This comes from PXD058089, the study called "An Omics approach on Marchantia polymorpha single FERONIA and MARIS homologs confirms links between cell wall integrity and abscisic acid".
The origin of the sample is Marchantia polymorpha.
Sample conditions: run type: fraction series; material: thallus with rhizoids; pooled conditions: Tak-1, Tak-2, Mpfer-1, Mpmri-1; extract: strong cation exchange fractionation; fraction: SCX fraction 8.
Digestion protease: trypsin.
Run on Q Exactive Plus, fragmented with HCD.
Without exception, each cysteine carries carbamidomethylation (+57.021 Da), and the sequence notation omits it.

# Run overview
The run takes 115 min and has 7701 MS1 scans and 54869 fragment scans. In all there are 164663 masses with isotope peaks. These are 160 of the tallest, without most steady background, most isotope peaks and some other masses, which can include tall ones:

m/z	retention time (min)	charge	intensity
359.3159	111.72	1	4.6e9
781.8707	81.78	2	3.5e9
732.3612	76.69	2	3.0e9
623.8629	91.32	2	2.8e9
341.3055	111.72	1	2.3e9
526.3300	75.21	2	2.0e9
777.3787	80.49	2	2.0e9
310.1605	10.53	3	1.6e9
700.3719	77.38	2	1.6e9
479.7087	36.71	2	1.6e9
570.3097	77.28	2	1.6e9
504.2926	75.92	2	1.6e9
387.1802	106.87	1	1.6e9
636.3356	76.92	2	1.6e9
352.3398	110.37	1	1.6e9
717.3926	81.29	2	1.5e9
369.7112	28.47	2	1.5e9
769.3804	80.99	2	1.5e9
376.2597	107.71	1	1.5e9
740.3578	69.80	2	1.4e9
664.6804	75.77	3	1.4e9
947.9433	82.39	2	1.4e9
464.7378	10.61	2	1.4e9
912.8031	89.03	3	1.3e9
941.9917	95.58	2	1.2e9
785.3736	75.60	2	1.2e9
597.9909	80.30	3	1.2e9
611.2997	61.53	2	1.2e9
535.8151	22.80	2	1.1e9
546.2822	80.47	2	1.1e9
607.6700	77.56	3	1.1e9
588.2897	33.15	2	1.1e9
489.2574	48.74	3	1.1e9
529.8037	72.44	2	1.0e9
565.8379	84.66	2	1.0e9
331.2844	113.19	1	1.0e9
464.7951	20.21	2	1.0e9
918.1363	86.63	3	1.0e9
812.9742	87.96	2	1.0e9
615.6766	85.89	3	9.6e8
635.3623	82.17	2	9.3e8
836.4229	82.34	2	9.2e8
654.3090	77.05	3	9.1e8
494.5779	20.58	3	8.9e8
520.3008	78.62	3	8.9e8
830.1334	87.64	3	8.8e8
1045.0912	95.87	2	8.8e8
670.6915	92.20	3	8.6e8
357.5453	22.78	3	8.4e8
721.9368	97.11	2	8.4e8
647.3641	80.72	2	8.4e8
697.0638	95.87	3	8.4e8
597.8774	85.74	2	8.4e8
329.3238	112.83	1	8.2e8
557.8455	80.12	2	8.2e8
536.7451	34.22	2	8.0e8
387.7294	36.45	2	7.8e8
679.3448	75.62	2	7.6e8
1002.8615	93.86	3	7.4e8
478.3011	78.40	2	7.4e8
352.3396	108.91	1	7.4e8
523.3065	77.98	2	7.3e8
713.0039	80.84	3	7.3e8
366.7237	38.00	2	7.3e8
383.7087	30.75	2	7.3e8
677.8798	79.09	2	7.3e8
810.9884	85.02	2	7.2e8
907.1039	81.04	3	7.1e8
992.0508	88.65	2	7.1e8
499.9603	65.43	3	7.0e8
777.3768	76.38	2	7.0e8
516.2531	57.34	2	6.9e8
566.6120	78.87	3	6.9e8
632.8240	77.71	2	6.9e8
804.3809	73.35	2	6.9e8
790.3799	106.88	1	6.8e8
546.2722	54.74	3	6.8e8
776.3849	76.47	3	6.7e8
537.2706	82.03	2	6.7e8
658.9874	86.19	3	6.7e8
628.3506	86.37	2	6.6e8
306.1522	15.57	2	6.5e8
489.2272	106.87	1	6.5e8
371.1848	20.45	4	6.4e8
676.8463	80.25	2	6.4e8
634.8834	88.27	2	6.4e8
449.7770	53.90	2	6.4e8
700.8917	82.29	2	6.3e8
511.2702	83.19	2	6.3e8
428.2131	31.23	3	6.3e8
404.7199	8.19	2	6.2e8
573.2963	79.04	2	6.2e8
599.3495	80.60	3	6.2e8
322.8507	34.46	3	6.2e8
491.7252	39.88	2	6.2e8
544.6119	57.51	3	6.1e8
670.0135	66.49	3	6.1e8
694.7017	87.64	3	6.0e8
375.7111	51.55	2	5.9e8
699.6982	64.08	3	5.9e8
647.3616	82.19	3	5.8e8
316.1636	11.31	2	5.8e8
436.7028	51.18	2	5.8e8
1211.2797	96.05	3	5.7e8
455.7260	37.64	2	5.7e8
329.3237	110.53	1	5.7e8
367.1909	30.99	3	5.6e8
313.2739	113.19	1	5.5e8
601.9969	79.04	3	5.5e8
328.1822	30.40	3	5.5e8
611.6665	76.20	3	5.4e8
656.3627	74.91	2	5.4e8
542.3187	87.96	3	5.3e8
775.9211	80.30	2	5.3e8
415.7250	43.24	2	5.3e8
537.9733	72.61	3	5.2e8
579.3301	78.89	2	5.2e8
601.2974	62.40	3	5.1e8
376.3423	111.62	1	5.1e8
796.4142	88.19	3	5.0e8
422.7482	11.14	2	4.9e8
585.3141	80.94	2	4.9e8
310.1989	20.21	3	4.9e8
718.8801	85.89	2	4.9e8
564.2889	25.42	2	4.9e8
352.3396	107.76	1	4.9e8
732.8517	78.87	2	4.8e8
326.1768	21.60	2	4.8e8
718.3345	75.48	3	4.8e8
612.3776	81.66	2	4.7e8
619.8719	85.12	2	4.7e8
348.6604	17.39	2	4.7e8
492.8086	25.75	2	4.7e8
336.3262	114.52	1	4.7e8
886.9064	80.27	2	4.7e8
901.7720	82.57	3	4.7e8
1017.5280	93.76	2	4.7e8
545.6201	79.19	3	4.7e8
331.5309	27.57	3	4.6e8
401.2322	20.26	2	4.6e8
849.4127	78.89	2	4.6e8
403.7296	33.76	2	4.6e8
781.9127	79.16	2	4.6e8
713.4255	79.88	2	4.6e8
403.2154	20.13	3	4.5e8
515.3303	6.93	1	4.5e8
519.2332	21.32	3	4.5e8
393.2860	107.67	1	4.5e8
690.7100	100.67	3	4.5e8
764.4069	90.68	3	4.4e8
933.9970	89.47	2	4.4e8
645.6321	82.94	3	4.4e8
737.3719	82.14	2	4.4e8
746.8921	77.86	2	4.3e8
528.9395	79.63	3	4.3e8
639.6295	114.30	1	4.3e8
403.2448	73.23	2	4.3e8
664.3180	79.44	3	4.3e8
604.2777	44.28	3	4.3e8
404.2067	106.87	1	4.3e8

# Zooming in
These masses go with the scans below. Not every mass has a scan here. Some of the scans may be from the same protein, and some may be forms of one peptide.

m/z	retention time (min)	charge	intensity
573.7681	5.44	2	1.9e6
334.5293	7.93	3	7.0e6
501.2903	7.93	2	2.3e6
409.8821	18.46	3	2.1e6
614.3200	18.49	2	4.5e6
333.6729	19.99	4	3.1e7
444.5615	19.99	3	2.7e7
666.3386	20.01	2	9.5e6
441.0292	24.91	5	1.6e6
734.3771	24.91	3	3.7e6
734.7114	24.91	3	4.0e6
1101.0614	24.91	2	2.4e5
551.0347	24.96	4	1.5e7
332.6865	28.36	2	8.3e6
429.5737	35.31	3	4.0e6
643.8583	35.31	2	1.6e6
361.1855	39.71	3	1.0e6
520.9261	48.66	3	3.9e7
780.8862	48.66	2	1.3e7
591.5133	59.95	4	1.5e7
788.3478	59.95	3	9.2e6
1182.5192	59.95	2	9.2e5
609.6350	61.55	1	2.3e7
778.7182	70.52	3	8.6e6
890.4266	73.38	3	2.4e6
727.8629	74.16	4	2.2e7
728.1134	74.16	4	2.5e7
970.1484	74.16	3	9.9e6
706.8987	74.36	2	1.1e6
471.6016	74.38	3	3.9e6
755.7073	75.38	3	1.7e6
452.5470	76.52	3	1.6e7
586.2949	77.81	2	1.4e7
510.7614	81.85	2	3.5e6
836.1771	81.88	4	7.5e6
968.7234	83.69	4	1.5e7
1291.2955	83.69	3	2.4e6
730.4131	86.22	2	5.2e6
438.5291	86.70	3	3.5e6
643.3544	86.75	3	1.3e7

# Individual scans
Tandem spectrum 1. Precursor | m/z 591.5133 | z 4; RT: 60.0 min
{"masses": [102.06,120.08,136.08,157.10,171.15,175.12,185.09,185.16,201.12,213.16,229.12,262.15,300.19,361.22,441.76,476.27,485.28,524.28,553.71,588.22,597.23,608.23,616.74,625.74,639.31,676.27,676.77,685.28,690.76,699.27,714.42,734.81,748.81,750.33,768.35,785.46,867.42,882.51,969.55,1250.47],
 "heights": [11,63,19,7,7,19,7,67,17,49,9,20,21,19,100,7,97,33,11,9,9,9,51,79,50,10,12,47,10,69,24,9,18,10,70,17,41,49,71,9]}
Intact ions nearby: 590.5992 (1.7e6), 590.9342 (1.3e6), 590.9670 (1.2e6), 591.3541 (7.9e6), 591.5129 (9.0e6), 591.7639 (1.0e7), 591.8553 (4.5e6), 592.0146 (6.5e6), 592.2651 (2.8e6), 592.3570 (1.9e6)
Possible peptides:
1. TQDGHHNSDNSGFVVEDYVSR | almost certain, 99%
From: Eukaryotic translation initiation factor 4 gamma 2 (AXG93_2145s1300, A0A176VZX5)
Annotation: 625.74: b12++, 768.35: y6, 699.27: b13++, 120.08: imm F, 616.74: b12-H2O++, 639.31: y5, 867.42: y7, 524.28: y4, 262.15: y2, 175.12: y1, 136.08: imm Y, 361.22: y3, 748.81: b14++, 201.12: int(VE-CO), 553.71: b10++, 102.06: imm E, 690.76: b13-NH3++, 750.33: y6-H2O, 676.27: b6, 597.23: b11++, 1250.47: b12, 588.22: b11-H2O++, 229.12: int(VE)
Probably co-isolated: VISPAGQQLLR, 2+, precursor 591.35. Ions: 213.16: b2, 300.19: b3, 714.42: y6, 785.46: y7, 882.51: y8, 969.55: y9

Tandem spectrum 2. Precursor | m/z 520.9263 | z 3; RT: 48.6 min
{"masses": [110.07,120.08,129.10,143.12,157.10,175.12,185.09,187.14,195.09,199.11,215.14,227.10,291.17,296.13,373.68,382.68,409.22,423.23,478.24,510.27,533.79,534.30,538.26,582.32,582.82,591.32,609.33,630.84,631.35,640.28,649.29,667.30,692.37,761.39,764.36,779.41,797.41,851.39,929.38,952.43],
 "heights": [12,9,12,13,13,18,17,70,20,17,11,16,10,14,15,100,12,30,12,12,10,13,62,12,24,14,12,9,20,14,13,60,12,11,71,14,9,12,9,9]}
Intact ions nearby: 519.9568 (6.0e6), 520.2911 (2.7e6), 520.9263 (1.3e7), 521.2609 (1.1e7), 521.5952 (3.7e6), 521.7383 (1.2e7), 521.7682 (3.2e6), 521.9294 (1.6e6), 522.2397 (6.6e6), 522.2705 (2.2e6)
Possible peptides:
1. TIGHTVTSPEDTFR | almost certain, 99%
From: Phosphomannomutase (Mp_3g15520, A0AAF6B146)
Annotation: 382.68: y6++, 764.36: y6, 187.14: a2, 538.26: y4, 667.30: y5, 423.23: y3, 195.09: int(GH), 175.12: y1, 199.11: int(PE-CO), 185.09: int(SP), 227.10: int(PE), 373.68: y6-H2O++, 296.13: int(GHT), 779.41: b8-H2O, 591.32: b6-H2O, 649.29: y5-H2O, 157.10: int(SP-CO), 851.39: y7, 609.33: b6, 110.07: imm H, 409.22: b4, 510.27: b5, 692.37: b7-H2O, 215.14: b2, 952.43: y8, 120.08: imm F, 797.41: b8

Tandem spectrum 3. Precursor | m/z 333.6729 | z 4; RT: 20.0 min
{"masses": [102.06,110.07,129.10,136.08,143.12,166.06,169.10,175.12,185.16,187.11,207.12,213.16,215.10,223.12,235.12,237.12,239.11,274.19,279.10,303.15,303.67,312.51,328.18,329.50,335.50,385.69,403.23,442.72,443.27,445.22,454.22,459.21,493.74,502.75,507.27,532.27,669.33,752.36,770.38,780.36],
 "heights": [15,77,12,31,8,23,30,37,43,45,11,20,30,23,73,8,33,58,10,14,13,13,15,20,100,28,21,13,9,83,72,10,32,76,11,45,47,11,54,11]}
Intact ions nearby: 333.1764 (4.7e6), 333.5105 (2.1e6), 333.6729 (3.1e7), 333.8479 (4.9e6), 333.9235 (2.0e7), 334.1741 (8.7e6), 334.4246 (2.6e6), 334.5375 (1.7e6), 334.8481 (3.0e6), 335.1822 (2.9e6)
Possible peptides:
1. IVDPHTHEEVR | almost certain, 99%
From: Eukaryotic translation initiation factor 4 gamma 2 (AXG93_2145s1300, A0A176VZX5)
Annotation: 335.50: y8+++, 445.22: y7-H2O++, 110.07: imm H, 502.75: y8++, 235.12: int(PH), 454.22: y7++, 274.19: y2, 770.38: y6, 669.33: y5, 187.11: int(VD-CO), 532.27: y4, 185.16: a2, 175.12: y1, 239.11: int(HT), 493.74: y8-H2O++, 215.10: int(VD), 385.69: y6++, 403.23: y3, 213.16: b2, 328.18: b3, 102.06: imm E, 303.15: y7+++, 752.36: y6-H2O, 207.12: int(PH-CO)

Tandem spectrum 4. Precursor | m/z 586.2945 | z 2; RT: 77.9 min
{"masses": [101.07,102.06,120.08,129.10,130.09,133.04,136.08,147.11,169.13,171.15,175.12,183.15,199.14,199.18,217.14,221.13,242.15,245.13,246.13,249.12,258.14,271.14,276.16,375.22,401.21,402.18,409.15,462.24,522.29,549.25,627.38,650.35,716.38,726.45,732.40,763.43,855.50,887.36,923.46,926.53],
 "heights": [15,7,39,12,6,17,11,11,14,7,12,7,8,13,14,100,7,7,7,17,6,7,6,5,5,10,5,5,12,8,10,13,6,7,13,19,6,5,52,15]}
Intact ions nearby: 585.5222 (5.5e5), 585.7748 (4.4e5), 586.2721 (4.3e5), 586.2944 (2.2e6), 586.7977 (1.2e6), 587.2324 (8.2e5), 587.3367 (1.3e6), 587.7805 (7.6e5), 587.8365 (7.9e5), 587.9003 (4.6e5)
Possible peptides:
1. TFCLQFVEK | almost certain, 99%
From: Phosphomannomutase (Mp_3g15520, A0AAF6B146)
Annotation: 221.13: a2, 923.46: y7, 120.08: imm F, 763.43: y6, 133.04: imm C(cam), 249.12: b2, 101.07: imm Q, 650.35: y5, 129.10: y1-H2O, 522.29: y4, 147.11: y1, 402.18: int(CLQ), 549.25: int(FCLQ), 102.06: imm E, 242.15: int(LQ), 130.09: y1-NH3, 258.14: y2-H2O, 276.16: y2, 409.15: b3, 462.24: y7++, 375.22: y3

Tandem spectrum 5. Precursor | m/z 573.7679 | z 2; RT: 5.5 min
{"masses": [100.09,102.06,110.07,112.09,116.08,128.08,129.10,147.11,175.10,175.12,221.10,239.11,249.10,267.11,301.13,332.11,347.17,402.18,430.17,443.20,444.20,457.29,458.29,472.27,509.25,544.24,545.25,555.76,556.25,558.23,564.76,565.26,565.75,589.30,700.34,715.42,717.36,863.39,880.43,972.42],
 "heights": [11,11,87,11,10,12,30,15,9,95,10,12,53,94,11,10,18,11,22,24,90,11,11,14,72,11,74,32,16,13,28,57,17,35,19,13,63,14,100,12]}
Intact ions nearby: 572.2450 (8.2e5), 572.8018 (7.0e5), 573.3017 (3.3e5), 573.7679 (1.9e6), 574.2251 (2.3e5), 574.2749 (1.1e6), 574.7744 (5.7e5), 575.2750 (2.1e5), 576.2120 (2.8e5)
Possible peptides:
1. (ac)-SHYQNKGDR | almost certain, 99%
From: Eukaryotic translation initiation factor 4 gamma 2 (AXG93_2145s1300, A0A176VZX5)
Annotation: 880.43: y7, 175.12: y1, 267.11: b2, 110.07: imm H, 509.25: y8++, 717.36: y6, 565.26: parent-NH3++, 249.10: b2-H2O, 589.30: y5, 564.76: parent-H2O++, 430.17: b3, 700.34: y6-NH3, 347.17: y3, 558.23: b4, 239.11: a2, 972.42: b8, 102.06: a1, 402.18: a3, 301.13: int(HY), 112.09: imm R-NH3

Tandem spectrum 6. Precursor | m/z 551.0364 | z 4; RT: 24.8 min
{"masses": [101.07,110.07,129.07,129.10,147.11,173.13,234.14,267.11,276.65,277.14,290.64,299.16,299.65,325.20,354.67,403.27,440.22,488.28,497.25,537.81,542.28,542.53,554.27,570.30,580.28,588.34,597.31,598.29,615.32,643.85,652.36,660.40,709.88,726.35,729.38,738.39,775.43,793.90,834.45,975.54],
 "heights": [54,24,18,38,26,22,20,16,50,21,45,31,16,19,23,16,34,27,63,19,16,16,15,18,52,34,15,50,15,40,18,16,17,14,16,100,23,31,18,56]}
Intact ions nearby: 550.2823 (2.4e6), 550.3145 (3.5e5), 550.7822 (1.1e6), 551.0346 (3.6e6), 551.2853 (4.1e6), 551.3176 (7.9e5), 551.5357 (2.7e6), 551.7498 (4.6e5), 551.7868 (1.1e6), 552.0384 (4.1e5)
Possible peptides:
1. RPADGTQGDQTVSIDKEAGKK | almost certain, 99%
From: Eukaryotic translation initiation factor 4 gamma 2 (AXG93_2145s1300, A0A176VZX5)
Annotation: 738.39: y14++, 497.25: b5, 975.54: y9, 101.07: imm Q, 580.28: b6-H2O, 598.29: b6, 290.64: b6-H2O++, 643.85: y12-NH3++, 129.10: y1-H2O, 588.34: y11++, 440.22: b4, 793.90: y15-NH3++, 488.28: y9++, 147.11: y1, 354.67: b7-H2O++, 775.43: y7, 325.20: b3, 537.81: y10++, 129.07: int(AG), 570.30: a6, 652.36: y12++, 709.88: y13++, 299.65: b6++, 660.40: y6, 729.38: y14-H2O++, 403.27: y4, 726.35: b7

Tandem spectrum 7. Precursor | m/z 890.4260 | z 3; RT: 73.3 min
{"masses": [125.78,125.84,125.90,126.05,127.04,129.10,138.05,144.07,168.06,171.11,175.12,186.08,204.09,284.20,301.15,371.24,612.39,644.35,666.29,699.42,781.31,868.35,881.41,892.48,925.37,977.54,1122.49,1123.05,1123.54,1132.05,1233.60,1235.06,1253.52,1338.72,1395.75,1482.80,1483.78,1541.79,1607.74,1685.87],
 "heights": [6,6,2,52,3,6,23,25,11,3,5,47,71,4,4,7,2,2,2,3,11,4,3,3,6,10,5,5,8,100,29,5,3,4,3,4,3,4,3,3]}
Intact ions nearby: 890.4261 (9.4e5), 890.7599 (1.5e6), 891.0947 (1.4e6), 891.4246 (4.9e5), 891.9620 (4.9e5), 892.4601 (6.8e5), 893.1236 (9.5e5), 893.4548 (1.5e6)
Possible peptides:
1. KGDSFMDSGPPTTGSVSAGLPVR plus O-linked sugar of composition HexNAc2 (+406.159 Da), site not determined | highly likely, 90%
From: Eukaryotic translation initiation factor 4 gamma 2 (AXG93_2145s1300, A0A176VZX5)
Annotation: 1132.05: Y0++, 204.09: ox HexNAc, 186.08: ox HexNAc-H2O, 1233.60: Y1++, 144.07: ox HexNAc fragment, 138.05: ox HexNAc fragment, 168.06: ox HexNAc-2H2O, 781.31: b7, 371.24: y3, 925.37: b9, 175.12: y1, 1482.80: y16, 1338.72: y14, 301.15: b3, 868.35: b8, 699.42: y7, 1395.75: y15, 171.11: int(GL), 666.29: b6, 612.39: y6

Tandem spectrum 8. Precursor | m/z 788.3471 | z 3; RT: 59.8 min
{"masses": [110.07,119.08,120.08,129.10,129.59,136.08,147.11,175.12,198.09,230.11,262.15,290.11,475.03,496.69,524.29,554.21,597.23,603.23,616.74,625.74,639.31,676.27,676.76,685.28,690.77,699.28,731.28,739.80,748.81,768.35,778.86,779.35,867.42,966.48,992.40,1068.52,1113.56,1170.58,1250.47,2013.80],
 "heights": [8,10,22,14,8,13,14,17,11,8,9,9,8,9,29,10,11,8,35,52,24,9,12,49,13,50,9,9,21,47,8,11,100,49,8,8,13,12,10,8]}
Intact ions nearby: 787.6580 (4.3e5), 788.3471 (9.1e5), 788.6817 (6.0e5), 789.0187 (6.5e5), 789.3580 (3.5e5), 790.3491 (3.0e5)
The same neutral mass as scan 1, at another charge and at about the same time. Shared peaks include that scan's b13++, b14++, y1, y2, y4, y5, y6 and y7.
Possible peptides:
1. TQDGHHNSDNSGFVVEDYVSR | almost certain, 99%
From: Eukaryotic translation initiation factor 4 gamma 2 (AXG93_2145s1300, A0A176VZX5)
Annotation: 867.42: y7, 625.74: b12++, 699.28: b13++, 966.48: y8, 768.35: y6, 616.74: b12-H2O++, 524.29: y4, 639.31: y5, 120.08: imm F, 748.81: b14++, 175.12: y1, 136.08: imm Y, 1113.56: y9, 1170.58: y10, 779.35: y14-NH3++ 13C, 597.23: b11++, 1250.47: b12, 676.27: b6, 739.80: b14-H2O++, 262.15: y2, 496.69: b9++, 778.86: y14-NH3++, 110.07: imm H, 230.11: b2

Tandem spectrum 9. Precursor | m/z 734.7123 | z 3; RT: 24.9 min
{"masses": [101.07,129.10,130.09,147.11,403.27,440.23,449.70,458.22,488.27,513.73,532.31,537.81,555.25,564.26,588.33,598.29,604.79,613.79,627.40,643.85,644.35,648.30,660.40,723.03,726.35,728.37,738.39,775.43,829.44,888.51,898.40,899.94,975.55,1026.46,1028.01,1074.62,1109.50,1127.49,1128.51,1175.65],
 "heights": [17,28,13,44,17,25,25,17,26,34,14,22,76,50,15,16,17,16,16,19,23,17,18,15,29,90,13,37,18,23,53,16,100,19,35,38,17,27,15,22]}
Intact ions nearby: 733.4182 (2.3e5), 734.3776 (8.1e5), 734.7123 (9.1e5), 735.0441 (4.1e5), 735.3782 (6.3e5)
Possible peptides:
1. RPADGTQGDQTVSIDKEAGKK picked at isotope +1 | almost certain, 99%
From: Eukaryotic translation initiation factor 4 gamma 2 (AXG93_2145s1300, A0A176VZX5)
Annotation: 975.55: y9, 728.37: parent-H2O+++, 555.25: b11-H2O++, 898.40: b9, 564.26: b11++, 147.11: y1, 1074.62: y10, 775.43: y7, 1028.01: b20++, 513.73: b10++, 726.35: b7, 129.10: y1-H2O, 488.27: y9++, 449.70: b9++, 440.23: b4, 888.51: y8, 537.81: y10++, 1175.65: y11, 643.85: y12-NH3++, 1026.46: b10, 660.40: y6, 1109.50: b11-H2O, 403.27: y4, 604.79: b12-H2O++, 101.07: imm Q, 648.30: b13-H2O++, 598.29: b6, 613.79: b12++, 899.94: b17++, 588.33: y11++, 532.31: y5, 738.39: y14++, 130.09: y1-NH3

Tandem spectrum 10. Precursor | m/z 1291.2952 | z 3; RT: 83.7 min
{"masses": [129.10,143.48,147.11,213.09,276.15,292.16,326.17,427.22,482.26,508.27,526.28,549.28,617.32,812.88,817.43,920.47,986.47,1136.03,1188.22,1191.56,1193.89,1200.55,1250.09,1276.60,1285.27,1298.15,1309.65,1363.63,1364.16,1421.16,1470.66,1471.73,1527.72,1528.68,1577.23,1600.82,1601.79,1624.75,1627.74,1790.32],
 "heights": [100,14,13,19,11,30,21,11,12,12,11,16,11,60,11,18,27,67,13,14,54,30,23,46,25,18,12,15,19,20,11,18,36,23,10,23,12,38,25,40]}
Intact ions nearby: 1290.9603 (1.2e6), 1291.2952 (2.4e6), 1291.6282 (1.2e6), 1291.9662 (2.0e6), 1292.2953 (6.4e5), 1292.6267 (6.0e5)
Possible peptides:
1. YKPDITVNVDNLVEPSDSFLPNHPSGDQGSVSSVEK picked at isotope +1 | highly likely, 90%
From: Eukaryotic translation initiation factor 4 gamma 2 (AXG93_2145s1300, A0A176VZX5)
Annotation: 129.10: y1-H2O, 1136.03: y22++, 812.88: y16++, 1276.60: y13, 1624.75: y16, 1527.72: y15, 292.16: b2, 1200.55: y23++, 986.47: y19++, 1285.27: parent-NH3+++, 1600.82: b14, 1250.09: y24++, 326.17: int(PDI), 1421.16: y27++, 213.09: int(PD), 920.47: y9, 1298.15: b23++, 549.28: y5, 1363.63: y26++, 1191.56: y23-H2O++, 147.11: y1, 427.22: int(PDIT), 526.28: int(PDITV), 276.15: y2, 817.43: b7, 617.32: b5, 1577.23: y30++

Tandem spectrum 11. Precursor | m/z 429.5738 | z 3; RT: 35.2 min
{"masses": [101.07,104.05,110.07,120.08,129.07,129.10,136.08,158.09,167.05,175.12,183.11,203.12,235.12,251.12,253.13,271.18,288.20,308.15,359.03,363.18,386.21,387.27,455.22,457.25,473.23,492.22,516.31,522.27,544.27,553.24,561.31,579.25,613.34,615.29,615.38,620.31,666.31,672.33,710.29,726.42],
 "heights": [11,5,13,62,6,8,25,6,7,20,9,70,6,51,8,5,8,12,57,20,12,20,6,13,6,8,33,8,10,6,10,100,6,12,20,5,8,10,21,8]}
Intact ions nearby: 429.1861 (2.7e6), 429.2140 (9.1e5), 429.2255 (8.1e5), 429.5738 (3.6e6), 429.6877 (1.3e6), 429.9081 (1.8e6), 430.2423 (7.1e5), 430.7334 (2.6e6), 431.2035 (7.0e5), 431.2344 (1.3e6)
Possible peptides:
1. KNETAQVEVLR | almost certain, 99%
From: MalT-like TPR region domain-containing protein (Mp_1g27260, A0AAF6AUT6)
Annotation: 516.31: y4, 615.38: y5, 387.27: y3, 175.12: y1, 101.07: imm Q, 544.27: b5, 672.33: b6, 288.20: y2, 726.42: y6-NH3, 158.09: y1-NH3, 455.22: b4-H2O, 473.23: b4, 271.18: y2-NH3

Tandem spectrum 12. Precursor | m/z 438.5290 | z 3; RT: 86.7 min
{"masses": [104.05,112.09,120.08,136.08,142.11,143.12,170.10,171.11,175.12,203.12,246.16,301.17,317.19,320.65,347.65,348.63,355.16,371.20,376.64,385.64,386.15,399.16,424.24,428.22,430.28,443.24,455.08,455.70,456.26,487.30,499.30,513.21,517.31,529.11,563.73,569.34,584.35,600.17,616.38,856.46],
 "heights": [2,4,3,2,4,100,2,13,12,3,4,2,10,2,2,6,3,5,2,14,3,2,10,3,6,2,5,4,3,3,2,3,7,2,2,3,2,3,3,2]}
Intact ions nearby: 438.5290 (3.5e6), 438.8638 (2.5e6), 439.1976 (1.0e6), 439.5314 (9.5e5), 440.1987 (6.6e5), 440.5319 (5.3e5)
Possible peptides: unidentified

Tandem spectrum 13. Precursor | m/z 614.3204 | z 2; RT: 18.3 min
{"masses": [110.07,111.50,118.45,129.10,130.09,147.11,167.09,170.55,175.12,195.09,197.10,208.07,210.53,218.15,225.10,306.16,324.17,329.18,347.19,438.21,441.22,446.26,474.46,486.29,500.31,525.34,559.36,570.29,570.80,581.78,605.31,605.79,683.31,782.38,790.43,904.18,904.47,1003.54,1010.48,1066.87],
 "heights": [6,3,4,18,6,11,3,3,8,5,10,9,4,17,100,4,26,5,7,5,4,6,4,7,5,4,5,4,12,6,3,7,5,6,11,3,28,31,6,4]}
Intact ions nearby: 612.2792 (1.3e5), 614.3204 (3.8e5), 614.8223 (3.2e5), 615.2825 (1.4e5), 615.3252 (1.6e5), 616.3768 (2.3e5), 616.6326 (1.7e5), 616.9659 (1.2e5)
Possible peptides:
1. SHVNGTSVVEAK | almost certain, 99%
From: Eukaryotic translation initiation factor 4 gamma 2 (AXG93_2145s1300, A0A176VZX5)
Annotation: 225.10: b2, 1003.54: y10, 904.47: y9, 324.17: b3, 129.10: y1-H2O, 218.15: y2, 570.80: y11++, 790.43: y8, 147.11: y1, 197.10: a2, 347.19: y3, 110.07: imm H, 782.38: b8, 446.26: y4, 1010.48: b10, 130.09: y1-NH3, 438.21: b4, 329.18: y3-H2O, 683.31: b7, 441.22: b9++, 306.16: b3-H2O, 605.31: parent-H2O++

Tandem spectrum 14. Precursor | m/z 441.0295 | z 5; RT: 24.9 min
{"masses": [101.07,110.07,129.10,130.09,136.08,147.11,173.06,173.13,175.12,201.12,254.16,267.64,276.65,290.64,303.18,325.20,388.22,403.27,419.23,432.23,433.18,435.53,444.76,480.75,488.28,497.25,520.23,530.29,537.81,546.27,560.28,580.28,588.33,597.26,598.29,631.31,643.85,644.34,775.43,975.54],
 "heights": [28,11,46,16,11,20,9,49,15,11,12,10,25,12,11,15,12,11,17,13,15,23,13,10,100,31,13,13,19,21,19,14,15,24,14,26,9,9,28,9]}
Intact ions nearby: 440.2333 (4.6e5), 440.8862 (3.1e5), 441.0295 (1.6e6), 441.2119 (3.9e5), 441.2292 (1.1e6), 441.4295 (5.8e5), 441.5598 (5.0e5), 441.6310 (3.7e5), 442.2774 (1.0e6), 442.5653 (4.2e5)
Same neutral mass as scan 6, at another charge and at about the same time. Shared peaks include scan 6's b6, y1, y4, y7, y9, y9++, y10++ and y11++.
Possible peptides:
1. RPADGTQGDQTVSIDKEAGKK | almost certain, 99%
From: Eukaryotic translation initiation factor 4 gamma 2 (AXG93_2145s1300, A0A176VZX5)
Annotation: 488.28: y9++, 173.13: int(TV-CO), 129.10: y1-H2O, 497.25: b5, 101.07: imm Q, 775.43: y7, 147.11: y1, 537.81: y10++, 130.09: y1-NH3, 325.20: b3, 588.33: y11++, 580.28: b6-H2O, 598.29: b6, 444.76: y8++, 254.16: b2, 388.22: y7++, 290.64: b6-H2O++, 201.12: int(TV), 403.27: y4, 173.06: int(DG), 643.85: y12-NH3++, 975.54: y9

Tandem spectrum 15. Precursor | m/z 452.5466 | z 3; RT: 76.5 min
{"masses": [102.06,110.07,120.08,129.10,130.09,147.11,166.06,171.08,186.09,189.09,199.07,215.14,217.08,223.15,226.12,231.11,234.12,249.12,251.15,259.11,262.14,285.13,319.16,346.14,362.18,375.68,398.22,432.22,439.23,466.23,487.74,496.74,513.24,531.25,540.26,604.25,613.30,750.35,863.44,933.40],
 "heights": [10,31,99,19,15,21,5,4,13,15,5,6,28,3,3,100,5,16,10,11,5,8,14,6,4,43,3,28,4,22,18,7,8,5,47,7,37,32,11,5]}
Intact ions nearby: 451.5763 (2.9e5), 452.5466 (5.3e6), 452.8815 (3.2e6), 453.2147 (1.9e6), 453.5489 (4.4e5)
Possible peptides:
1. EFSEIHFFGDK | almost certain, 99%
From: Phosphomannomutase (Mp_3g15520, A0AAF6B146)
Annotation: 120.08: imm F, 540.26: y9++, 375.68: y6++, 613.30: y5, 750.35: y6, 110.07: imm H, 217.08: int(SE), 432.22: y7++, 466.23: y4, 147.11: y1, 129.10: y1-H2O, 487.74: y8-H2O++, 249.12: a2, 189.09: int(SE-CO), 130.09: y1-NH3, 319.16: y3, 259.11: b2-H2O, 863.44: y7, 251.15: int(IH), 102.06: a1, 285.13: int(HF), 496.74: y8++, 346.14: b3-H2O, 199.07: int(SE-H2O), 531.25: y9-H2O++, 262.14: y2, 398.22: int(IHF), 223.15: int(IH-CO)

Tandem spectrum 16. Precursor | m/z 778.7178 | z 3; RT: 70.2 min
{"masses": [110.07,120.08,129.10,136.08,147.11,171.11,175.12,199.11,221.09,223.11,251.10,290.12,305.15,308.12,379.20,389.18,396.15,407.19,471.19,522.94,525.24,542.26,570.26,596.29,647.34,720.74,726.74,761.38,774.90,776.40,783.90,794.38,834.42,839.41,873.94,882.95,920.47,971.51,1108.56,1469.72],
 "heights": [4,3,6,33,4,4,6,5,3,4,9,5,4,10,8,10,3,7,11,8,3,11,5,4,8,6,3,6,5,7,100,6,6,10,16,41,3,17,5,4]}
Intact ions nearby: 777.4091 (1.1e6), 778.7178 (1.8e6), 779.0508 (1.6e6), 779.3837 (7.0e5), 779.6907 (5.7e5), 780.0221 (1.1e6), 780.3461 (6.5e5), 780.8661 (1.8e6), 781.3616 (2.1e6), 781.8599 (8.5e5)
Possible peptides:
1. YSYGVPTPPTYHPGAVPSSAGTK | highly likely, 90%
From: Eukaryotic translation initiation factor 4 gamma 2 (AXG93_2145s1300, A0A176VZX5)
Annotation: 783.90: y16++, 882.95: y18++, 136.08: imm Y, 971.51: y11, 873.94: y18-H2O++, 542.26: a5, 471.19: b4, 308.12: int(SYG), 251.10: b2, 647.34: y7, 407.19: int(SYGV), 129.10: y1-H2O, 834.42: y17++, 570.26: b5, 1108.56: y12, 199.11: int(PT), 774.90: y16-H2O++, 1469.72: y15, 147.11: y1, 223.11: a2, 171.11: int(AV), 110.07: imm H, 221.09: int(YG), 396.15: b3-H2O

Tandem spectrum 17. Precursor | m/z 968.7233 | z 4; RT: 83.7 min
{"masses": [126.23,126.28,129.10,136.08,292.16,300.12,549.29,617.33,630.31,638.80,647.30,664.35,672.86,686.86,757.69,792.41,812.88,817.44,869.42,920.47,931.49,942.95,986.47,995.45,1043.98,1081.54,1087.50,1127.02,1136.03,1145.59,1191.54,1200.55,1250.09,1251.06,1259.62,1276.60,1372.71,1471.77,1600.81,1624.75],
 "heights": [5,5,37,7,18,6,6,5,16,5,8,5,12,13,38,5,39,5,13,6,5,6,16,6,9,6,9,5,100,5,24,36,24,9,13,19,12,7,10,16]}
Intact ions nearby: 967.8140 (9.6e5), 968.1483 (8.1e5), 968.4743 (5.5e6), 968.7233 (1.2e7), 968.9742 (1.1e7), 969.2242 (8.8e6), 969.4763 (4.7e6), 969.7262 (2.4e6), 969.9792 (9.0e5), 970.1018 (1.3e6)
Possible peptides:
1. YKPDITVNVDNLVEPSDSFLPNHPSGDQGSVSSVEK picked at isotope +1 | almost certain, 99%
From: Eukaryotic translation initiation factor 4 gamma 2 (AXG93_2145s1300, A0A176VZX5)
Annotation: 1136.03: y22++, 812.88: y16++, 757.69: y22+++, 129.10: y1-H2O, 1200.55: y23++, 1250.09: y24++, 1191.54: y23-H2O++, 1276.60: y13, 292.16: b2, 986.47: y19++, 1624.75: y16, 630.31: b11++, 686.86: b12++, 1259.62: b11, 869.42: y17++, 1372.71: b12, 1600.81: b14, 1043.98: y20++, 1087.50: y21++, 647.30: int(PSDSFL), 136.08: imm Y, 1471.77: b13, 942.95: y18++, 549.29: y5, 300.12: int(PSD), 920.47: y9, 1127.02: y22-H2O++, 638.80: y13++, 931.49: b8, 817.44: b7, 1145.59: b10, 792.41: y8, 617.33: b5

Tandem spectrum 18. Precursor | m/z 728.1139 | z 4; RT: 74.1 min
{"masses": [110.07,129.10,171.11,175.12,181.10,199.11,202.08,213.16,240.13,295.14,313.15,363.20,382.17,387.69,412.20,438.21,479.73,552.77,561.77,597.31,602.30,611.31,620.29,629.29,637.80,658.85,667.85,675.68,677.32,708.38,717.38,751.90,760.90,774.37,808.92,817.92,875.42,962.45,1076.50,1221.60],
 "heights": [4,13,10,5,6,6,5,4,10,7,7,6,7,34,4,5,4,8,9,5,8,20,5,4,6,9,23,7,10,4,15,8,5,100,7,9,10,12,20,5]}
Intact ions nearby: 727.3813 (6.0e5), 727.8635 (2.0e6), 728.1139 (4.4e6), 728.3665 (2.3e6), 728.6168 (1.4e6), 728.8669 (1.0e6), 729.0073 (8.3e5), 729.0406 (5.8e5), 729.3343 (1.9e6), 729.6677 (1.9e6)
Possible peptides:
1. EKEAVEHIADVLVSNPTNSTPGQESTR picked at isotope +1 | almost certain, 98%
From: Eukaryotic translation initiation factor 4 gamma 2 (AXG93_2145s1300, A0A176VZX5)
Annotation: 774.37: y7, 387.69: y7++, 667.85: b12++, 611.31: b11++, 1076.50: y10, 717.38: b13++, 962.45: y9, 171.11: int(AV), 240.13: b2-H2O, 677.32: y6, 875.42: y8, 561.77: b10++, 817.92: b15++, 658.85: b12-H2O++, 751.90: b14-H2O++, 602.30: b11-H2O++, 552.77: b10-H2O++, 808.92: b15-H2O++, 295.14: int(NPT-H2O), 313.15: int(NPT), 199.11: int(PT), 637.80: y12++, 363.20: y3, 181.10: int(PT-H2O), 760.90: b14++, 1221.60: b11, 202.08: int(SN), 620.29: y5, 175.12: y1, 438.21: y8++, 412.20: b7++, 213.16: int(VL), 110.07: imm H, 708.38: b13-H2O++, 629.29: y12-NH3++

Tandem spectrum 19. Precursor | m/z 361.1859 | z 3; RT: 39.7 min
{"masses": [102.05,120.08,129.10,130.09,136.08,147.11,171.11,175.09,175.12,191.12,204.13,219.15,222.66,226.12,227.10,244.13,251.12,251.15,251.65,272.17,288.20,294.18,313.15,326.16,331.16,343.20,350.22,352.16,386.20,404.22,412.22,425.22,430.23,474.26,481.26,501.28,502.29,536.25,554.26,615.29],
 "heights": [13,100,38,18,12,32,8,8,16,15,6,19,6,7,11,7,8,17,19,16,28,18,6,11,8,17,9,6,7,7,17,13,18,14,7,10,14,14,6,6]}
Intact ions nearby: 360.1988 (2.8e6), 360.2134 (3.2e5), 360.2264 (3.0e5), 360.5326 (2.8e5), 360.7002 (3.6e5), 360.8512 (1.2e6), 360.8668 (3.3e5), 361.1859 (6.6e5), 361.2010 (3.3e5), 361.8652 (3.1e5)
Possible peptides:
1. KDVSPEMFK picked at isotope +1 | almost certain, 99%
From: Phosphomannomutase (Mp_3g15520, A0AAF6B146)
Annotation: 120.08: imm F, 129.10: y1-H2O, 147.11: y1, 430.23: b4, 130.09: y1-NH3, 294.18: y2, 412.22: b4-H2O, 343.20: b3, 536.25: y4-H2O, 102.05: imm E, 425.22: y3, 326.16: y5++, 227.10: b2-NH3, 244.13: b2, 226.12: b2-H2O, 554.26: y4

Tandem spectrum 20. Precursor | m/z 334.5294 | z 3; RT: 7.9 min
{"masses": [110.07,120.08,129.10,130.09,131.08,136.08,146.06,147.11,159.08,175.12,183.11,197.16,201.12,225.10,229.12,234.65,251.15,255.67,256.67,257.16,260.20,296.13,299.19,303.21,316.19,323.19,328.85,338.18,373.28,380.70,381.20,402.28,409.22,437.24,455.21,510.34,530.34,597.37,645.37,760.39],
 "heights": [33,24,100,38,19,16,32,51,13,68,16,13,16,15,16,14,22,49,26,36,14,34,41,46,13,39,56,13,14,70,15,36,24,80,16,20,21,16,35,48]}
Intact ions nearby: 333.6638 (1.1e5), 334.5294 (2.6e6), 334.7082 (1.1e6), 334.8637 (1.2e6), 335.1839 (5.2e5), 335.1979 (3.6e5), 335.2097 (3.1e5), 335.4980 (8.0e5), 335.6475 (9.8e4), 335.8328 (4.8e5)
Possible peptides:
1. KLDDQVKR | almost certain, 99%
From: Eukaryotic translation initiation factor 4 gamma 2 (AXG93_2145s1300, A0A176VZX5)
Annotation: 437.24: y7++, 380.70: y6++, 175.12: y1, 328.85: parent-NH3+++, 760.39: y6, 303.21: y2, 323.19: y5++, 257.16: y4-NH3++, 402.28: y3, 645.37: y5, 530.34: y4, 229.12: int(LD), 455.21: b4-NH3, 201.12: int(LD-CO)

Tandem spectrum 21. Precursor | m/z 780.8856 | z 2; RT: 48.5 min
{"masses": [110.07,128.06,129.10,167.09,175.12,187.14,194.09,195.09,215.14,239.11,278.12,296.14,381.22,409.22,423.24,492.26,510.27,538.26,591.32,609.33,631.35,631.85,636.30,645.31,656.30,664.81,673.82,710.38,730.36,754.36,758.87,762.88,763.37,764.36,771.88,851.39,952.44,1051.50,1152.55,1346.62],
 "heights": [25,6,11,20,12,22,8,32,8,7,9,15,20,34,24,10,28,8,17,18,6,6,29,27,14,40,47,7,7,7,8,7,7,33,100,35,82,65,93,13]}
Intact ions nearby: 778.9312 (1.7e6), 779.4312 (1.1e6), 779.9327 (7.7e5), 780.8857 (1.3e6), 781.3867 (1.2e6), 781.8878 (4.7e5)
Same neutral mass as scan 2, in a different charge state and at about the same time. Shared peaks include that scan's b5, b6, y1, y3, y4, y6, y7 and y8.
Possible peptides:
1. TIGHTVTSPEDTFR | almost certain, 99%
From: Phosphomannomutase (Mp_3g15520, A0AAF6B146)
Annotation: 771.88: parent-H2O++, 1152.55: y10, 952.44: y8, 1051.50: y9, 673.82: y12++, 664.81: y12-H2O++, 851.39: y7, 409.22: b4, 764.36: y6, 195.09: int(GH), 636.30: y11-H2O++, 510.27: b5, 645.31: y11++, 110.07: imm H, 423.24: y3, 187.14: a2, 167.09: int(GH-CO), 381.22: a4, 609.33: b6, 591.32: b6-H2O, 296.14: int(GHT), 1346.62: y12, 175.12: y1, 492.26: b5-H2O, 278.12: int(GHT-H2O), 538.26: y4, 215.14: b2, 710.38: b7, 239.11: int(HT), 730.36: y13++

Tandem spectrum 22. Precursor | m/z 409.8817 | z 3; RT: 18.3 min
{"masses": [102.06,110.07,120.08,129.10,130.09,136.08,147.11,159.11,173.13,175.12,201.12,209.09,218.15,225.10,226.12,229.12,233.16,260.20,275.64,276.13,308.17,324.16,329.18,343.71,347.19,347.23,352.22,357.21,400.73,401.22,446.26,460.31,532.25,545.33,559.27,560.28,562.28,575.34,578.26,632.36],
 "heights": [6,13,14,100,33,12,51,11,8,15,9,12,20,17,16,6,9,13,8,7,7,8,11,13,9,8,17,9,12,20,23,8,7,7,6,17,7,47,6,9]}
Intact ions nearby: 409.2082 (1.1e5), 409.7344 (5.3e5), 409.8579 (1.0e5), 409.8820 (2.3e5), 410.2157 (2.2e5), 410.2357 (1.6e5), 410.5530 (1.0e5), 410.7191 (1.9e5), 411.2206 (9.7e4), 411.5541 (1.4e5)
Same neutral mass as scan 13, at another charge and at about the same time. Shared peaks include scan 13's b2, b3, y1, y2, y3 and y4.
Possible peptides:
1. SHVNGTSVVEAK | almost certain, 99%
From: Eukaryotic translation initiation factor 4 gamma 2 (AXG93_2145s1300, A0A176VZX5)
Annotation: 129.10: y1-H2O, 147.11: y1, 130.09: y1-NH3, 446.26: y4, 218.15: y2, 225.10: b2, 110.07: imm H, 329.18: y3-H2O, 201.12: y2-NH3, 632.36: y6, 347.19: y3, 324.16: b3, 308.17: y6-NH3++, 545.33: y5, 102.06: imm E, 578.26: b6-H2O

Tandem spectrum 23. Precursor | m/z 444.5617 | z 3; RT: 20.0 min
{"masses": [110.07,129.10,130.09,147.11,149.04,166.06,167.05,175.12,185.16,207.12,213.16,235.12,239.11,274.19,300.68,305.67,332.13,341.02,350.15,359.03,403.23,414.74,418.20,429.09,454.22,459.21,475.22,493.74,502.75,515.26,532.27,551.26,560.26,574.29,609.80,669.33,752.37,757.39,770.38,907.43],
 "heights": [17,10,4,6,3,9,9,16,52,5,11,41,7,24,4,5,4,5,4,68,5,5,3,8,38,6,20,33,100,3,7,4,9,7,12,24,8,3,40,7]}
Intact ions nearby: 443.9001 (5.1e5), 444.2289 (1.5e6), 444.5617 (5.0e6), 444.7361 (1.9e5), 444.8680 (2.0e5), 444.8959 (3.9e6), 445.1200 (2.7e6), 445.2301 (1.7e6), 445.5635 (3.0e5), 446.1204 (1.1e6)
Same neutral mass as scan 3, at another charge and at about the same time. Shared peaks include scan 3's y1, y2, y3, y4, y5, y6, y7++ and y8++.
Possible peptides:
1. IVDPHTHEEVR | almost certain, 99%
From: Eukaryotic translation initiation factor 4 gamma 2 (AXG93_2145s1300, A0A176VZX5)
Annotation: 502.75: y8++, 185.16: a2, 235.12: int(PH), 770.38: y6, 454.22: y7++, 493.74: y8-H2O++, 274.19: y2, 669.33: y5, 110.07: imm H, 175.12: y1, 609.80: y10++, 213.16: b2, 560.26: y9++, 752.37: y6-H2O, 907.43: y7, 239.11: int(HT), 532.27: y4, 207.12: int(PH-CO), 403.23: y3, 350.15: int(DPH), 551.26: y9-H2O++

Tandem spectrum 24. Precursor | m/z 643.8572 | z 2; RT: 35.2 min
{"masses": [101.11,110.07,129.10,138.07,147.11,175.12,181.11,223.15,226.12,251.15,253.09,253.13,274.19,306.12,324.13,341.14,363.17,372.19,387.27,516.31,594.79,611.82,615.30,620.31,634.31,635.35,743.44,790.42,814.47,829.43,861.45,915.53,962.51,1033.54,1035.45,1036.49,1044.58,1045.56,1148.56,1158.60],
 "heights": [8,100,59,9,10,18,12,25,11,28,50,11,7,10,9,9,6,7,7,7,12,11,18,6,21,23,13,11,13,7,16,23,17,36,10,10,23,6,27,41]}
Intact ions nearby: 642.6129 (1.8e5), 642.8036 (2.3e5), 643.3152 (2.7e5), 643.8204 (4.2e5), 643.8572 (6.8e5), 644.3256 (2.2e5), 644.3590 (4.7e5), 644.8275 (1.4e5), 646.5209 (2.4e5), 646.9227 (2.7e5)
Same neutral mass as scan 11, in a different charge state and at about the same time. Recurring here: scan 11's y1, y3 and y4.
Possible peptides:
1. KNETAQVEVLR | almost certain, 99%
From: MalT-like TPR region domain-containing protein (Mp_1g27260, A0AAF6AUT6)
Annotation: 1158.60: y10, 1044.58: y9, 915.53: y8, 635.35: parent-NH3++, 175.12: y1, 814.47: y7, 743.44: y6, 226.12: b2-NH3, 101.11: a1, 387.27: y3, 516.31: y4, 372.19: b3

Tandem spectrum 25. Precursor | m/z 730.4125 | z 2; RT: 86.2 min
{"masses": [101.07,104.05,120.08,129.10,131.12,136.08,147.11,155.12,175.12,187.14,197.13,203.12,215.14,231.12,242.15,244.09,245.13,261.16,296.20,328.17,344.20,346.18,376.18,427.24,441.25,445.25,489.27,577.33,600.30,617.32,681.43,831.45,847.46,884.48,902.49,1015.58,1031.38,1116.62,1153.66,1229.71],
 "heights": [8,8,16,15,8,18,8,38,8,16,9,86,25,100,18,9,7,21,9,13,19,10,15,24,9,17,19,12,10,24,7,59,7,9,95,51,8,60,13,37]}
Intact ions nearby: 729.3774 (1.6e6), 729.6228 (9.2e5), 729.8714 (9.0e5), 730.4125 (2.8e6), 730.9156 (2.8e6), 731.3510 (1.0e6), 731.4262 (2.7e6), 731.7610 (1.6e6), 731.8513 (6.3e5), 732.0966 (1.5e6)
Possible peptides:
1. VMLTLATLQLDGGK | almost certain, 99%
From: MalT-like TPR region domain-containing protein (Mp_1g27260, A0AAF6AUT6)
Annotation: 231.12: b2, 902.49: y9, 203.12: a2, 1116.62: y11, 831.45: y8, 1015.58: y10, 1229.71: y12, 215.14: int(LT), 617.32: y6, 427.24: b4-H2O, 261.16: y3, 344.20: b3, 489.27: y5, 242.15: int(LQ), 445.25: b4, 187.14: int(LT-CO), 376.18: y4, 129.10: y1-H2O, 328.17: int(MLT-H2O), 346.18: int(MLT), 600.30: y6-NH3, 884.48: y9-H2O, 197.13: int(LT-H2O), 104.05: imm M, 147.11: y1, 101.07: imm Q, 245.13: int(ML)

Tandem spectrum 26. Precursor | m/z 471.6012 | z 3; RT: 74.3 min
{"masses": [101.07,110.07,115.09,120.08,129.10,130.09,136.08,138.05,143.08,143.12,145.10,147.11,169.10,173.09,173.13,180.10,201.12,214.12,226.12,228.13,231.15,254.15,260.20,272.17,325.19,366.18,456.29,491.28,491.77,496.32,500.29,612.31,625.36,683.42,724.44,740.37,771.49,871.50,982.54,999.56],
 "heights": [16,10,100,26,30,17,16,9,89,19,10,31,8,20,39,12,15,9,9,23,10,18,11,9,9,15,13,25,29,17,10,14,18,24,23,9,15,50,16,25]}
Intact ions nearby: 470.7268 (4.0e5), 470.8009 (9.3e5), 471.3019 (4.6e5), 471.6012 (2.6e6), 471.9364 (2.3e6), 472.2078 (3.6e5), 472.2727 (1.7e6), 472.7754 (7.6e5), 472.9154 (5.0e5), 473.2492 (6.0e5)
Possible peptides:
1. AAATVQFVEHVIK | almost certain, 99%
From: MalT-like TPR region domain-containing protein (Mp_1g27260, A0AAF6AUT6)
Annotation: 115.09: a2, 143.08: b2, 871.50: y7, 173.13: int(TV-CO), 147.11: y1, 129.10: y1-H2O, 491.77: y8-NH3++, 120.08: imm F, 999.56: y8, 491.28: y8-H2O++, 724.44: y6, 228.13: int(VQ), 173.09: int(AT), 625.36: y5, 496.32: y4, 130.09: y1-NH3, 101.07: imm Q, 982.54: y8-NH3, 366.18: int(VEH), 201.12: int(TV), 260.20: y2, 110.07: imm H, 145.10: int(AT-CO), 500.29: y8++, 214.12: b3

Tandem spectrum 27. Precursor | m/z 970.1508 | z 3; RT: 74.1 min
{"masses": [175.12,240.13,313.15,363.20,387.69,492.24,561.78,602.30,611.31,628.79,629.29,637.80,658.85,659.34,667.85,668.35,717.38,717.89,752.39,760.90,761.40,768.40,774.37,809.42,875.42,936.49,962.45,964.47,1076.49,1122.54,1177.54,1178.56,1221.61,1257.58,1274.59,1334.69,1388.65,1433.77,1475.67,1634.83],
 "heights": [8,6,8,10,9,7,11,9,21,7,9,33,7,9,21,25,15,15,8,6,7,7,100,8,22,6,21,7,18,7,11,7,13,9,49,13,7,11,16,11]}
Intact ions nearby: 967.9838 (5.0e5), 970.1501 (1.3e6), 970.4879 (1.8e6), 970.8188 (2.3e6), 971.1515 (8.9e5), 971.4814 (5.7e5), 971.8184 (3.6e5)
Possible peptides:
1. EKEAVEHIADVLVSNPTNSTPGQESTR | almost certain, 99%
From: Eukaryotic translation initiation factor 4 gamma 2 (AXG93_2145s1300, A0A176VZX5)
Annotation: 774.37: y7, 1274.59: y12, 637.80: y12++, 668.35: b12++ 13C, 875.42: y8, 962.45: y9, 611.31: b11++, 667.85: b12++, 1076.49: y10, 1475.67: y14, 717.89: b13++ 13C, 717.38: b13++, 1221.61: b11, 1334.69: b12, 1433.77: b13, 561.78: b10++, 1634.83: b15, 1177.54: y11, 363.20: y3, 387.69: y7++, 629.29: y12-NH3++, 602.30: b11-H2O++, 659.34: b12-H2O++ 13C, 175.12: y1, 313.15: int(NPT), 752.39: b14-NH3++, 1122.54: b10, 964.47: parent-NH3+++, 658.85: b12-H2O++, 628.79: y12-H2O++, 1388.65: y13, 492.24: y4, 761.40: b14++ 13C, 240.13: b2-H2O, 760.90: b14++

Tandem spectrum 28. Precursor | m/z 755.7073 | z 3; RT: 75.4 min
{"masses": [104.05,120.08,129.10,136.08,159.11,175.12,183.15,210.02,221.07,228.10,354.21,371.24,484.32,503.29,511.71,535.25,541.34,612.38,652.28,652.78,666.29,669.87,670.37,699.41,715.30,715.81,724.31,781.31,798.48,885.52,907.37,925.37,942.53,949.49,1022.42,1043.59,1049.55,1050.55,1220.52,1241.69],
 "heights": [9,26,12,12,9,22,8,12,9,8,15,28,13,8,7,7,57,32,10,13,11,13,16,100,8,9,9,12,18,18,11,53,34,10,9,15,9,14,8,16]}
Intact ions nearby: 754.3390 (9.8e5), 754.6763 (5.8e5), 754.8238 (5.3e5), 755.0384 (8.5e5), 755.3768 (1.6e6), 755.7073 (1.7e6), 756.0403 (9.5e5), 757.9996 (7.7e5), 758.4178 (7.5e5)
Possible peptides:
1. KGDSFMDSGPPTTGSVSAGLPVR picked at isotope +2 | almost certain, 99%
From: Eukaryotic translation initiation factor 4 gamma 2 (AXG93_2145s1300, A0A176VZX5)
Annotation: 699.41: y7, 541.34: y5, 925.37: b9, 942.53: y10, 612.38: y6, 371.24: y3, 120.08: imm F, 175.12: y1, 885.52: y9, 798.48: y8, 670.37: y14++ 13C, 1241.69: y13, 354.21: y3-NH3, 652.78: b13-H2O++ 13C, 484.32: y4, 669.87: y14++, 781.31: b7, 666.29: b6, 652.28: b13-H2O++, 1022.42: b10, 724.31: b15-H2O++, 104.05: imm M, 1220.52: b12, 511.71: b10++, 535.25: b5

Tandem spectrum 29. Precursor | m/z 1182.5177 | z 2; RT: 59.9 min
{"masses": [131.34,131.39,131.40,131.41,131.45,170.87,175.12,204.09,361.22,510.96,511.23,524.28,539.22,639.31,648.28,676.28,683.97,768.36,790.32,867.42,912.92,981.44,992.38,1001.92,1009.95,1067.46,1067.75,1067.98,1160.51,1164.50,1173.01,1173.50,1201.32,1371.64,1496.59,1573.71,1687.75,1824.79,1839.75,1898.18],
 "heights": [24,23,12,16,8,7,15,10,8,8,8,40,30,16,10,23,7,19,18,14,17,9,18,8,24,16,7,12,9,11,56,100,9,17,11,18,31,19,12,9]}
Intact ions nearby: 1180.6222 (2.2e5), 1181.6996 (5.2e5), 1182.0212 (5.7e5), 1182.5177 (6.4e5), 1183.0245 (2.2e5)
Possible peptides:
1. TQDGHHNSDNSGFVVEDYVSR picked at isotope +1 | almost certain, 99%
From: Eukaryotic translation initiation factor 4 gamma 2 (AXG93_2145s1300, A0A176VZX5)
Annotation: 1173.50: parent-NH3++, 1173.01: parent-H2O++, 524.28: y4, 1687.75: y15, 539.22: b5, 1009.95: y18++, 676.28: b6, 768.36: y6, 1824.79: y16, 992.38: b9, 790.32: b7, 1573.71: y14, 1371.64: y12, 912.92: y16++, 639.31: y5, 1067.46: y19++, 175.12: y1, 867.42: y7, 1839.75: b17, 1496.59: b14, 648.28: a6, 981.44: y17++, 1001.92: b18++, 361.22: y3

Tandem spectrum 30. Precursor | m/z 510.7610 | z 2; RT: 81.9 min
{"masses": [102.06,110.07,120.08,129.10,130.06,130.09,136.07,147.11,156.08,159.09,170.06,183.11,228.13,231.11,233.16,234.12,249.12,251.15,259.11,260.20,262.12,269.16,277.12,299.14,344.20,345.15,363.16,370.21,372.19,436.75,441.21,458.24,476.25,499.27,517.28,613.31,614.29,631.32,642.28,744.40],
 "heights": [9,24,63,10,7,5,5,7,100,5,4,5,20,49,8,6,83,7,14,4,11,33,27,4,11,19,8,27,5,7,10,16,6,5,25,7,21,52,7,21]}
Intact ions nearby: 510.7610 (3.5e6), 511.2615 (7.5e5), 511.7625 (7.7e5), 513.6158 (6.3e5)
Possible peptides:
1. EFINFTLH | almost certain, 99%
From: Phosphomannomutase (Mp_3g15520, A0AAF6B146)
Annotation: 156.08: y1, 249.12: a2, 120.08: imm F, 631.32: y5, 269.16: y2, 277.12: b2, 370.21: y3, 517.28: y4, 110.07: imm H, 744.40: y6, 614.29: y5-NH3, 228.13: int(IN), 345.15: int(NFT-H2O), 259.11: b2-H2O, 262.12: int(NF), 102.06: a1, 363.16: int(NFT), 613.31: y5-H2O, 251.15: y2-H2O, 234.12: int(NF-CO), 476.25: int(INFT), 372.19: b3-H2O, 499.27: y4-H2O

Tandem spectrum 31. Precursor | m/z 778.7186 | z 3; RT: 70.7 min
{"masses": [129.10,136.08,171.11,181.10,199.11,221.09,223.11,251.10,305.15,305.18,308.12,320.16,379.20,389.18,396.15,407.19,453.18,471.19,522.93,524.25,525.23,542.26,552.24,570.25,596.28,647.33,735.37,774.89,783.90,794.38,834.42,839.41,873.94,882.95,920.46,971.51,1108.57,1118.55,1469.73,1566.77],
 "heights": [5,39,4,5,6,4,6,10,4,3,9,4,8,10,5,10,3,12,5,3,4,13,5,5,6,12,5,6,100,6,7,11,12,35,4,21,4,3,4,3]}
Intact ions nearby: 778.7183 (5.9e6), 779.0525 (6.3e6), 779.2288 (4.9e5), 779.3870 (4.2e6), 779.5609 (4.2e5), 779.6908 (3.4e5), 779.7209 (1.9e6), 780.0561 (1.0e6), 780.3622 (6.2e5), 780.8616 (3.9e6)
The same precursor as scan 16. Shared peaks include that scan's b5, y7, y11, y12, y15, y16++, y17++ and y18++.
Possible peptides:
1. YSYGVPTPPTYHPGAVPSSAGTK | highly likely, 90%
From: Eukaryotic translation initiation factor 4 gamma 2 (AXG93_2145s1300, A0A176VZX5)
Annotation: 783.90: y16++, 136.08: imm Y, 882.95: y18++, 971.51: y11, 542.26: a5, 471.19: b4, 647.33: y7, 873.94: y18-H2O++, 407.19: int(SYGV), 251.10: b2, 308.12: int(SYG), 834.42: y17++, 596.28: int(PPTYH), 199.11: int(PT), 774.89: y16-H2O++, 223.11: a2, 396.15: b3-H2O, 129.10: y1-H2O, 552.24: b5-H2O, 181.10: int(PT-H2O), 570.25: b5, 735.37: y15++, 221.09: int(YG), 320.16: int(YGV), 1108.57: y12, 1469.73: y15, 171.11: int(AV), 305.18: y3, 453.18: b4-H2O

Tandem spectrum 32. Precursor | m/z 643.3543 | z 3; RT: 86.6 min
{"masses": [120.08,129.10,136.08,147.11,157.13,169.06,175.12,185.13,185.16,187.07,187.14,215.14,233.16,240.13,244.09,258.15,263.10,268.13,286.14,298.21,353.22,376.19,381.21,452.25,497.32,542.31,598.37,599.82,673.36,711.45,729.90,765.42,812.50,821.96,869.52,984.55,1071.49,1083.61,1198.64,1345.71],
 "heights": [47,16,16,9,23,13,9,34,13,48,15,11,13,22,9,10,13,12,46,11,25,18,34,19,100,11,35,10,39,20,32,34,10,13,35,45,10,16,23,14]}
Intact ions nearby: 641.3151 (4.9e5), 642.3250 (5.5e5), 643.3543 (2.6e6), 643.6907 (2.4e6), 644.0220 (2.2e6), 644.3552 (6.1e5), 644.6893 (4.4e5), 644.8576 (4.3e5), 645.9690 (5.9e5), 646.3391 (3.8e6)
Possible peptides:
1. EGVIALFDVDGTLTPPRK | almost certain, 99%
From: Phosphomannomutase (Mp_3g15520, A0AAF6B146)
Annotation: 497.32: y4, 187.07: b2, 120.08: imm F, 286.14: b3, 984.55: y9, 673.36: y12++, 869.52: y8, 598.37: y5, 381.21: b4-H2O, 765.42: y14++, 185.13: int(IA), 729.90: y13++, 157.13: int(IA-CO), 1198.64: y11, 711.45: y6, 452.25: b5-H2O, 376.19: int(LFD), 129.10: y1-H2O, 1083.61: y10, 187.14: int(TL-CO), 1345.71: y12, 821.96: y15++, 263.10: int(FD), 169.06: b2-H2O, 268.13: b3-H2O, 542.31: y10++, 215.14: int(TL), 298.21: int(IAL), 258.15: a3, 599.82: y11++, 812.50: y7, 147.11: y1

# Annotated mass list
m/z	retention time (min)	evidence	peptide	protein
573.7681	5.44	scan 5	(ac)-SHYQNKGDR	Eukaryotic translation initiation factor 4 gamma 2 (A0A176VZX5)
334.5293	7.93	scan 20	KLDDQVKR	Eukaryotic translation initiation factor 4 gamma 2 (A0A176VZX5)
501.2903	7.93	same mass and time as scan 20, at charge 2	KLDDQVKR	Eukaryotic translation initiation factor 4 gamma 2 (A0A176VZX5)
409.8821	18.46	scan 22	SHVNGTSVVEAK	Eukaryotic translation initiation factor 4 gamma 2 (A0A176VZX5)
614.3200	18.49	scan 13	SHVNGTSVVEAK	Eukaryotic translation initiation factor 4 gamma 2 (A0A176VZX5)
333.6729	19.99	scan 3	IVDPHTHEEVR	Eukaryotic translation initiation factor 4 gamma 2 (A0A176VZX5)
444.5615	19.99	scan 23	IVDPHTHEEVR	Eukaryotic translation initiation factor 4 gamma 2 (A0A176VZX5)
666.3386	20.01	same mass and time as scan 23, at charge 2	IVDPHTHEEVR	Eukaryotic translation initiation factor 4 gamma 2 (A0A176VZX5)
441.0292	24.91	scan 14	RPADGTQGDQTVSIDKEAGKK	Eukaryotic translation initiation factor 4 gamma 2 (A0A176VZX5)
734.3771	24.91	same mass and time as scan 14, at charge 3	RPADGTQGDQTVSIDKEAGKK	Eukaryotic translation initiation factor 4 gamma 2 (A0A176VZX5)
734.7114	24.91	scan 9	RPADGTQGDQTVSIDKEAGKK picked at isotope +1	Eukaryotic translation initiation factor 4 gamma 2 (A0A176VZX5)
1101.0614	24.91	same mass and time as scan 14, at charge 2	RPADGTQGDQTVSIDKEAGKK	Eukaryotic translation initiation factor 4 gamma 2 (A0A176VZX5)
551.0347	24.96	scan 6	RPADGTQGDQTVSIDKEAGKK	Eukaryotic translation initiation factor 4 gamma 2 (A0A176VZX5)
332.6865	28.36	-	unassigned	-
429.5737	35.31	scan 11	KNETAQVEVLR	MalT-like TPR region domain-containing protein (A0AAF6AUT6)
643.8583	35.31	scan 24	KNETAQVEVLR	MalT-like TPR region domain-containing protein (A0AAF6AUT6)
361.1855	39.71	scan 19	KDVSPEMFK picked at isotope +1	Phosphomannomutase (A0AAF6B146)
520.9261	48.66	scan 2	TIGHTVTSPEDTFR	Phosphomannomutase (A0AAF6B146)
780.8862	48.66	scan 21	TIGHTVTSPEDTFR	Phosphomannomutase (A0AAF6B146)
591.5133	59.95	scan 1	TQDGHHNSDNSGFVVEDYVSR	Eukaryotic translation initiation factor 4 gamma 2 (A0A176VZX5)
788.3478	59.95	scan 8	TQDGHHNSDNSGFVVEDYVSR	Eukaryotic translation initiation factor 4 gamma 2 (A0A176VZX5)
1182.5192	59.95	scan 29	TQDGHHNSDNSGFVVEDYVSR picked at isotope +1	Eukaryotic translation initiation factor 4 gamma 2 (A0A176VZX5)
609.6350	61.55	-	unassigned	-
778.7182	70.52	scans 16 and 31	YSYGVPTPPTYHPGAVPSSAGTK	Eukaryotic translation initiation factor 4 gamma 2 (A0A176VZX5)
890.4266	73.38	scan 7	KGDSFMDSGPPTTGSVSAGLPVR with O-linked sugar of composition HexNAc2 (+406.159 Da) (unlocalised)	Eukaryotic translation initiation factor 4 gamma 2 (A0A176VZX5)
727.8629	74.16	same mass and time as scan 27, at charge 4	EKEAVEHIADVLVSNPTNSTPGQESTR	Eukaryotic translation initiation factor 4 gamma 2 (A0A176VZX5)
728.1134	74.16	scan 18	EKEAVEHIADVLVSNPTNSTPGQESTR picked at isotope +1	Eukaryotic translation initiation factor 4 gamma 2 (A0A176VZX5)
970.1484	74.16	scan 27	EKEAVEHIADVLVSNPTNSTPGQESTR	Eukaryotic translation initiation factor 4 gamma 2 (A0A176VZX5)
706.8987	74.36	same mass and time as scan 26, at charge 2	AAATVQFVEHVIK	MalT-like TPR region domain-containing protein (A0AAF6AUT6)
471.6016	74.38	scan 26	AAATVQFVEHVIK	MalT-like TPR region domain-containing protein (A0AAF6AUT6)
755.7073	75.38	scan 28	KGDSFMDSGPPTTGSVSAGLPVR picked at isotope +2	Eukaryotic translation initiation factor 4 gamma 2 (A0A176VZX5)
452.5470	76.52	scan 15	EFSEIHFFGDK	Phosphomannomutase (A0AAF6B146)
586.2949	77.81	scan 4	TFCLQFVEK	Phosphomannomutase (A0AAF6B146)
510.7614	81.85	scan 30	EFINFTLH	Phosphomannomutase (A0AAF6B146)
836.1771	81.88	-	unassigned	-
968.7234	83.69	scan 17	YKPDITVNVDNLVEPSDSFLPNHPSGDQGSVSSVEK picked at isotope +1	Eukaryotic translation initiation factor 4 gamma 2 (A0A176VZX5)
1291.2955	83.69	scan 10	YKPDITVNVDNLVEPSDSFLPNHPSGDQGSVSSVEK picked at isotope +1	Eukaryotic translation initiation factor 4 gamma 2 (A0A176VZX5)
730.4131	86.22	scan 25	VMLTLATLQLDGGK	MalT-like TPR region domain-containing protein (A0AAF6AUT6)
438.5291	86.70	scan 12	unassigned	-
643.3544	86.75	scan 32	EGVIALFDVDGTLTPPRK	Phosphomannomutase (A0AAF6B146)

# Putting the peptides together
- Scans 1, 3, 5, 6, 7, 8, 9, 10, 13, 14, 16, 17, 18, 20, 22, 23, 27, 28, 29 and 31: 10 peptides of Eukaryotic translation initiation factor 4 gamma 2 (AXG93_2145s1300, A0A176VZX5). These scans cover residues 2-10, 530-540, 547-569, 636-658, 1172-1204, 1300-1326, 1349-1405 and 1468-1475 of its 2629 residues.
- Scans 2, 4, 15, 19, 21, 30 and 32: 6 peptides of Phosphomannomutase (Mp_3g15520, A0AAF6B146). These scans cover residues 56-81, 149-156, 241-260 and 276-289 of its 296 residues.
- Scans 11, 24, 25 and 26: 3 peptides of MalT-like TPR region domain-containing protein (Mp_1g27260, A0AAF6AUT6). These scans cover residues 112-122, 145-158 and 229-241 of its 496 residues.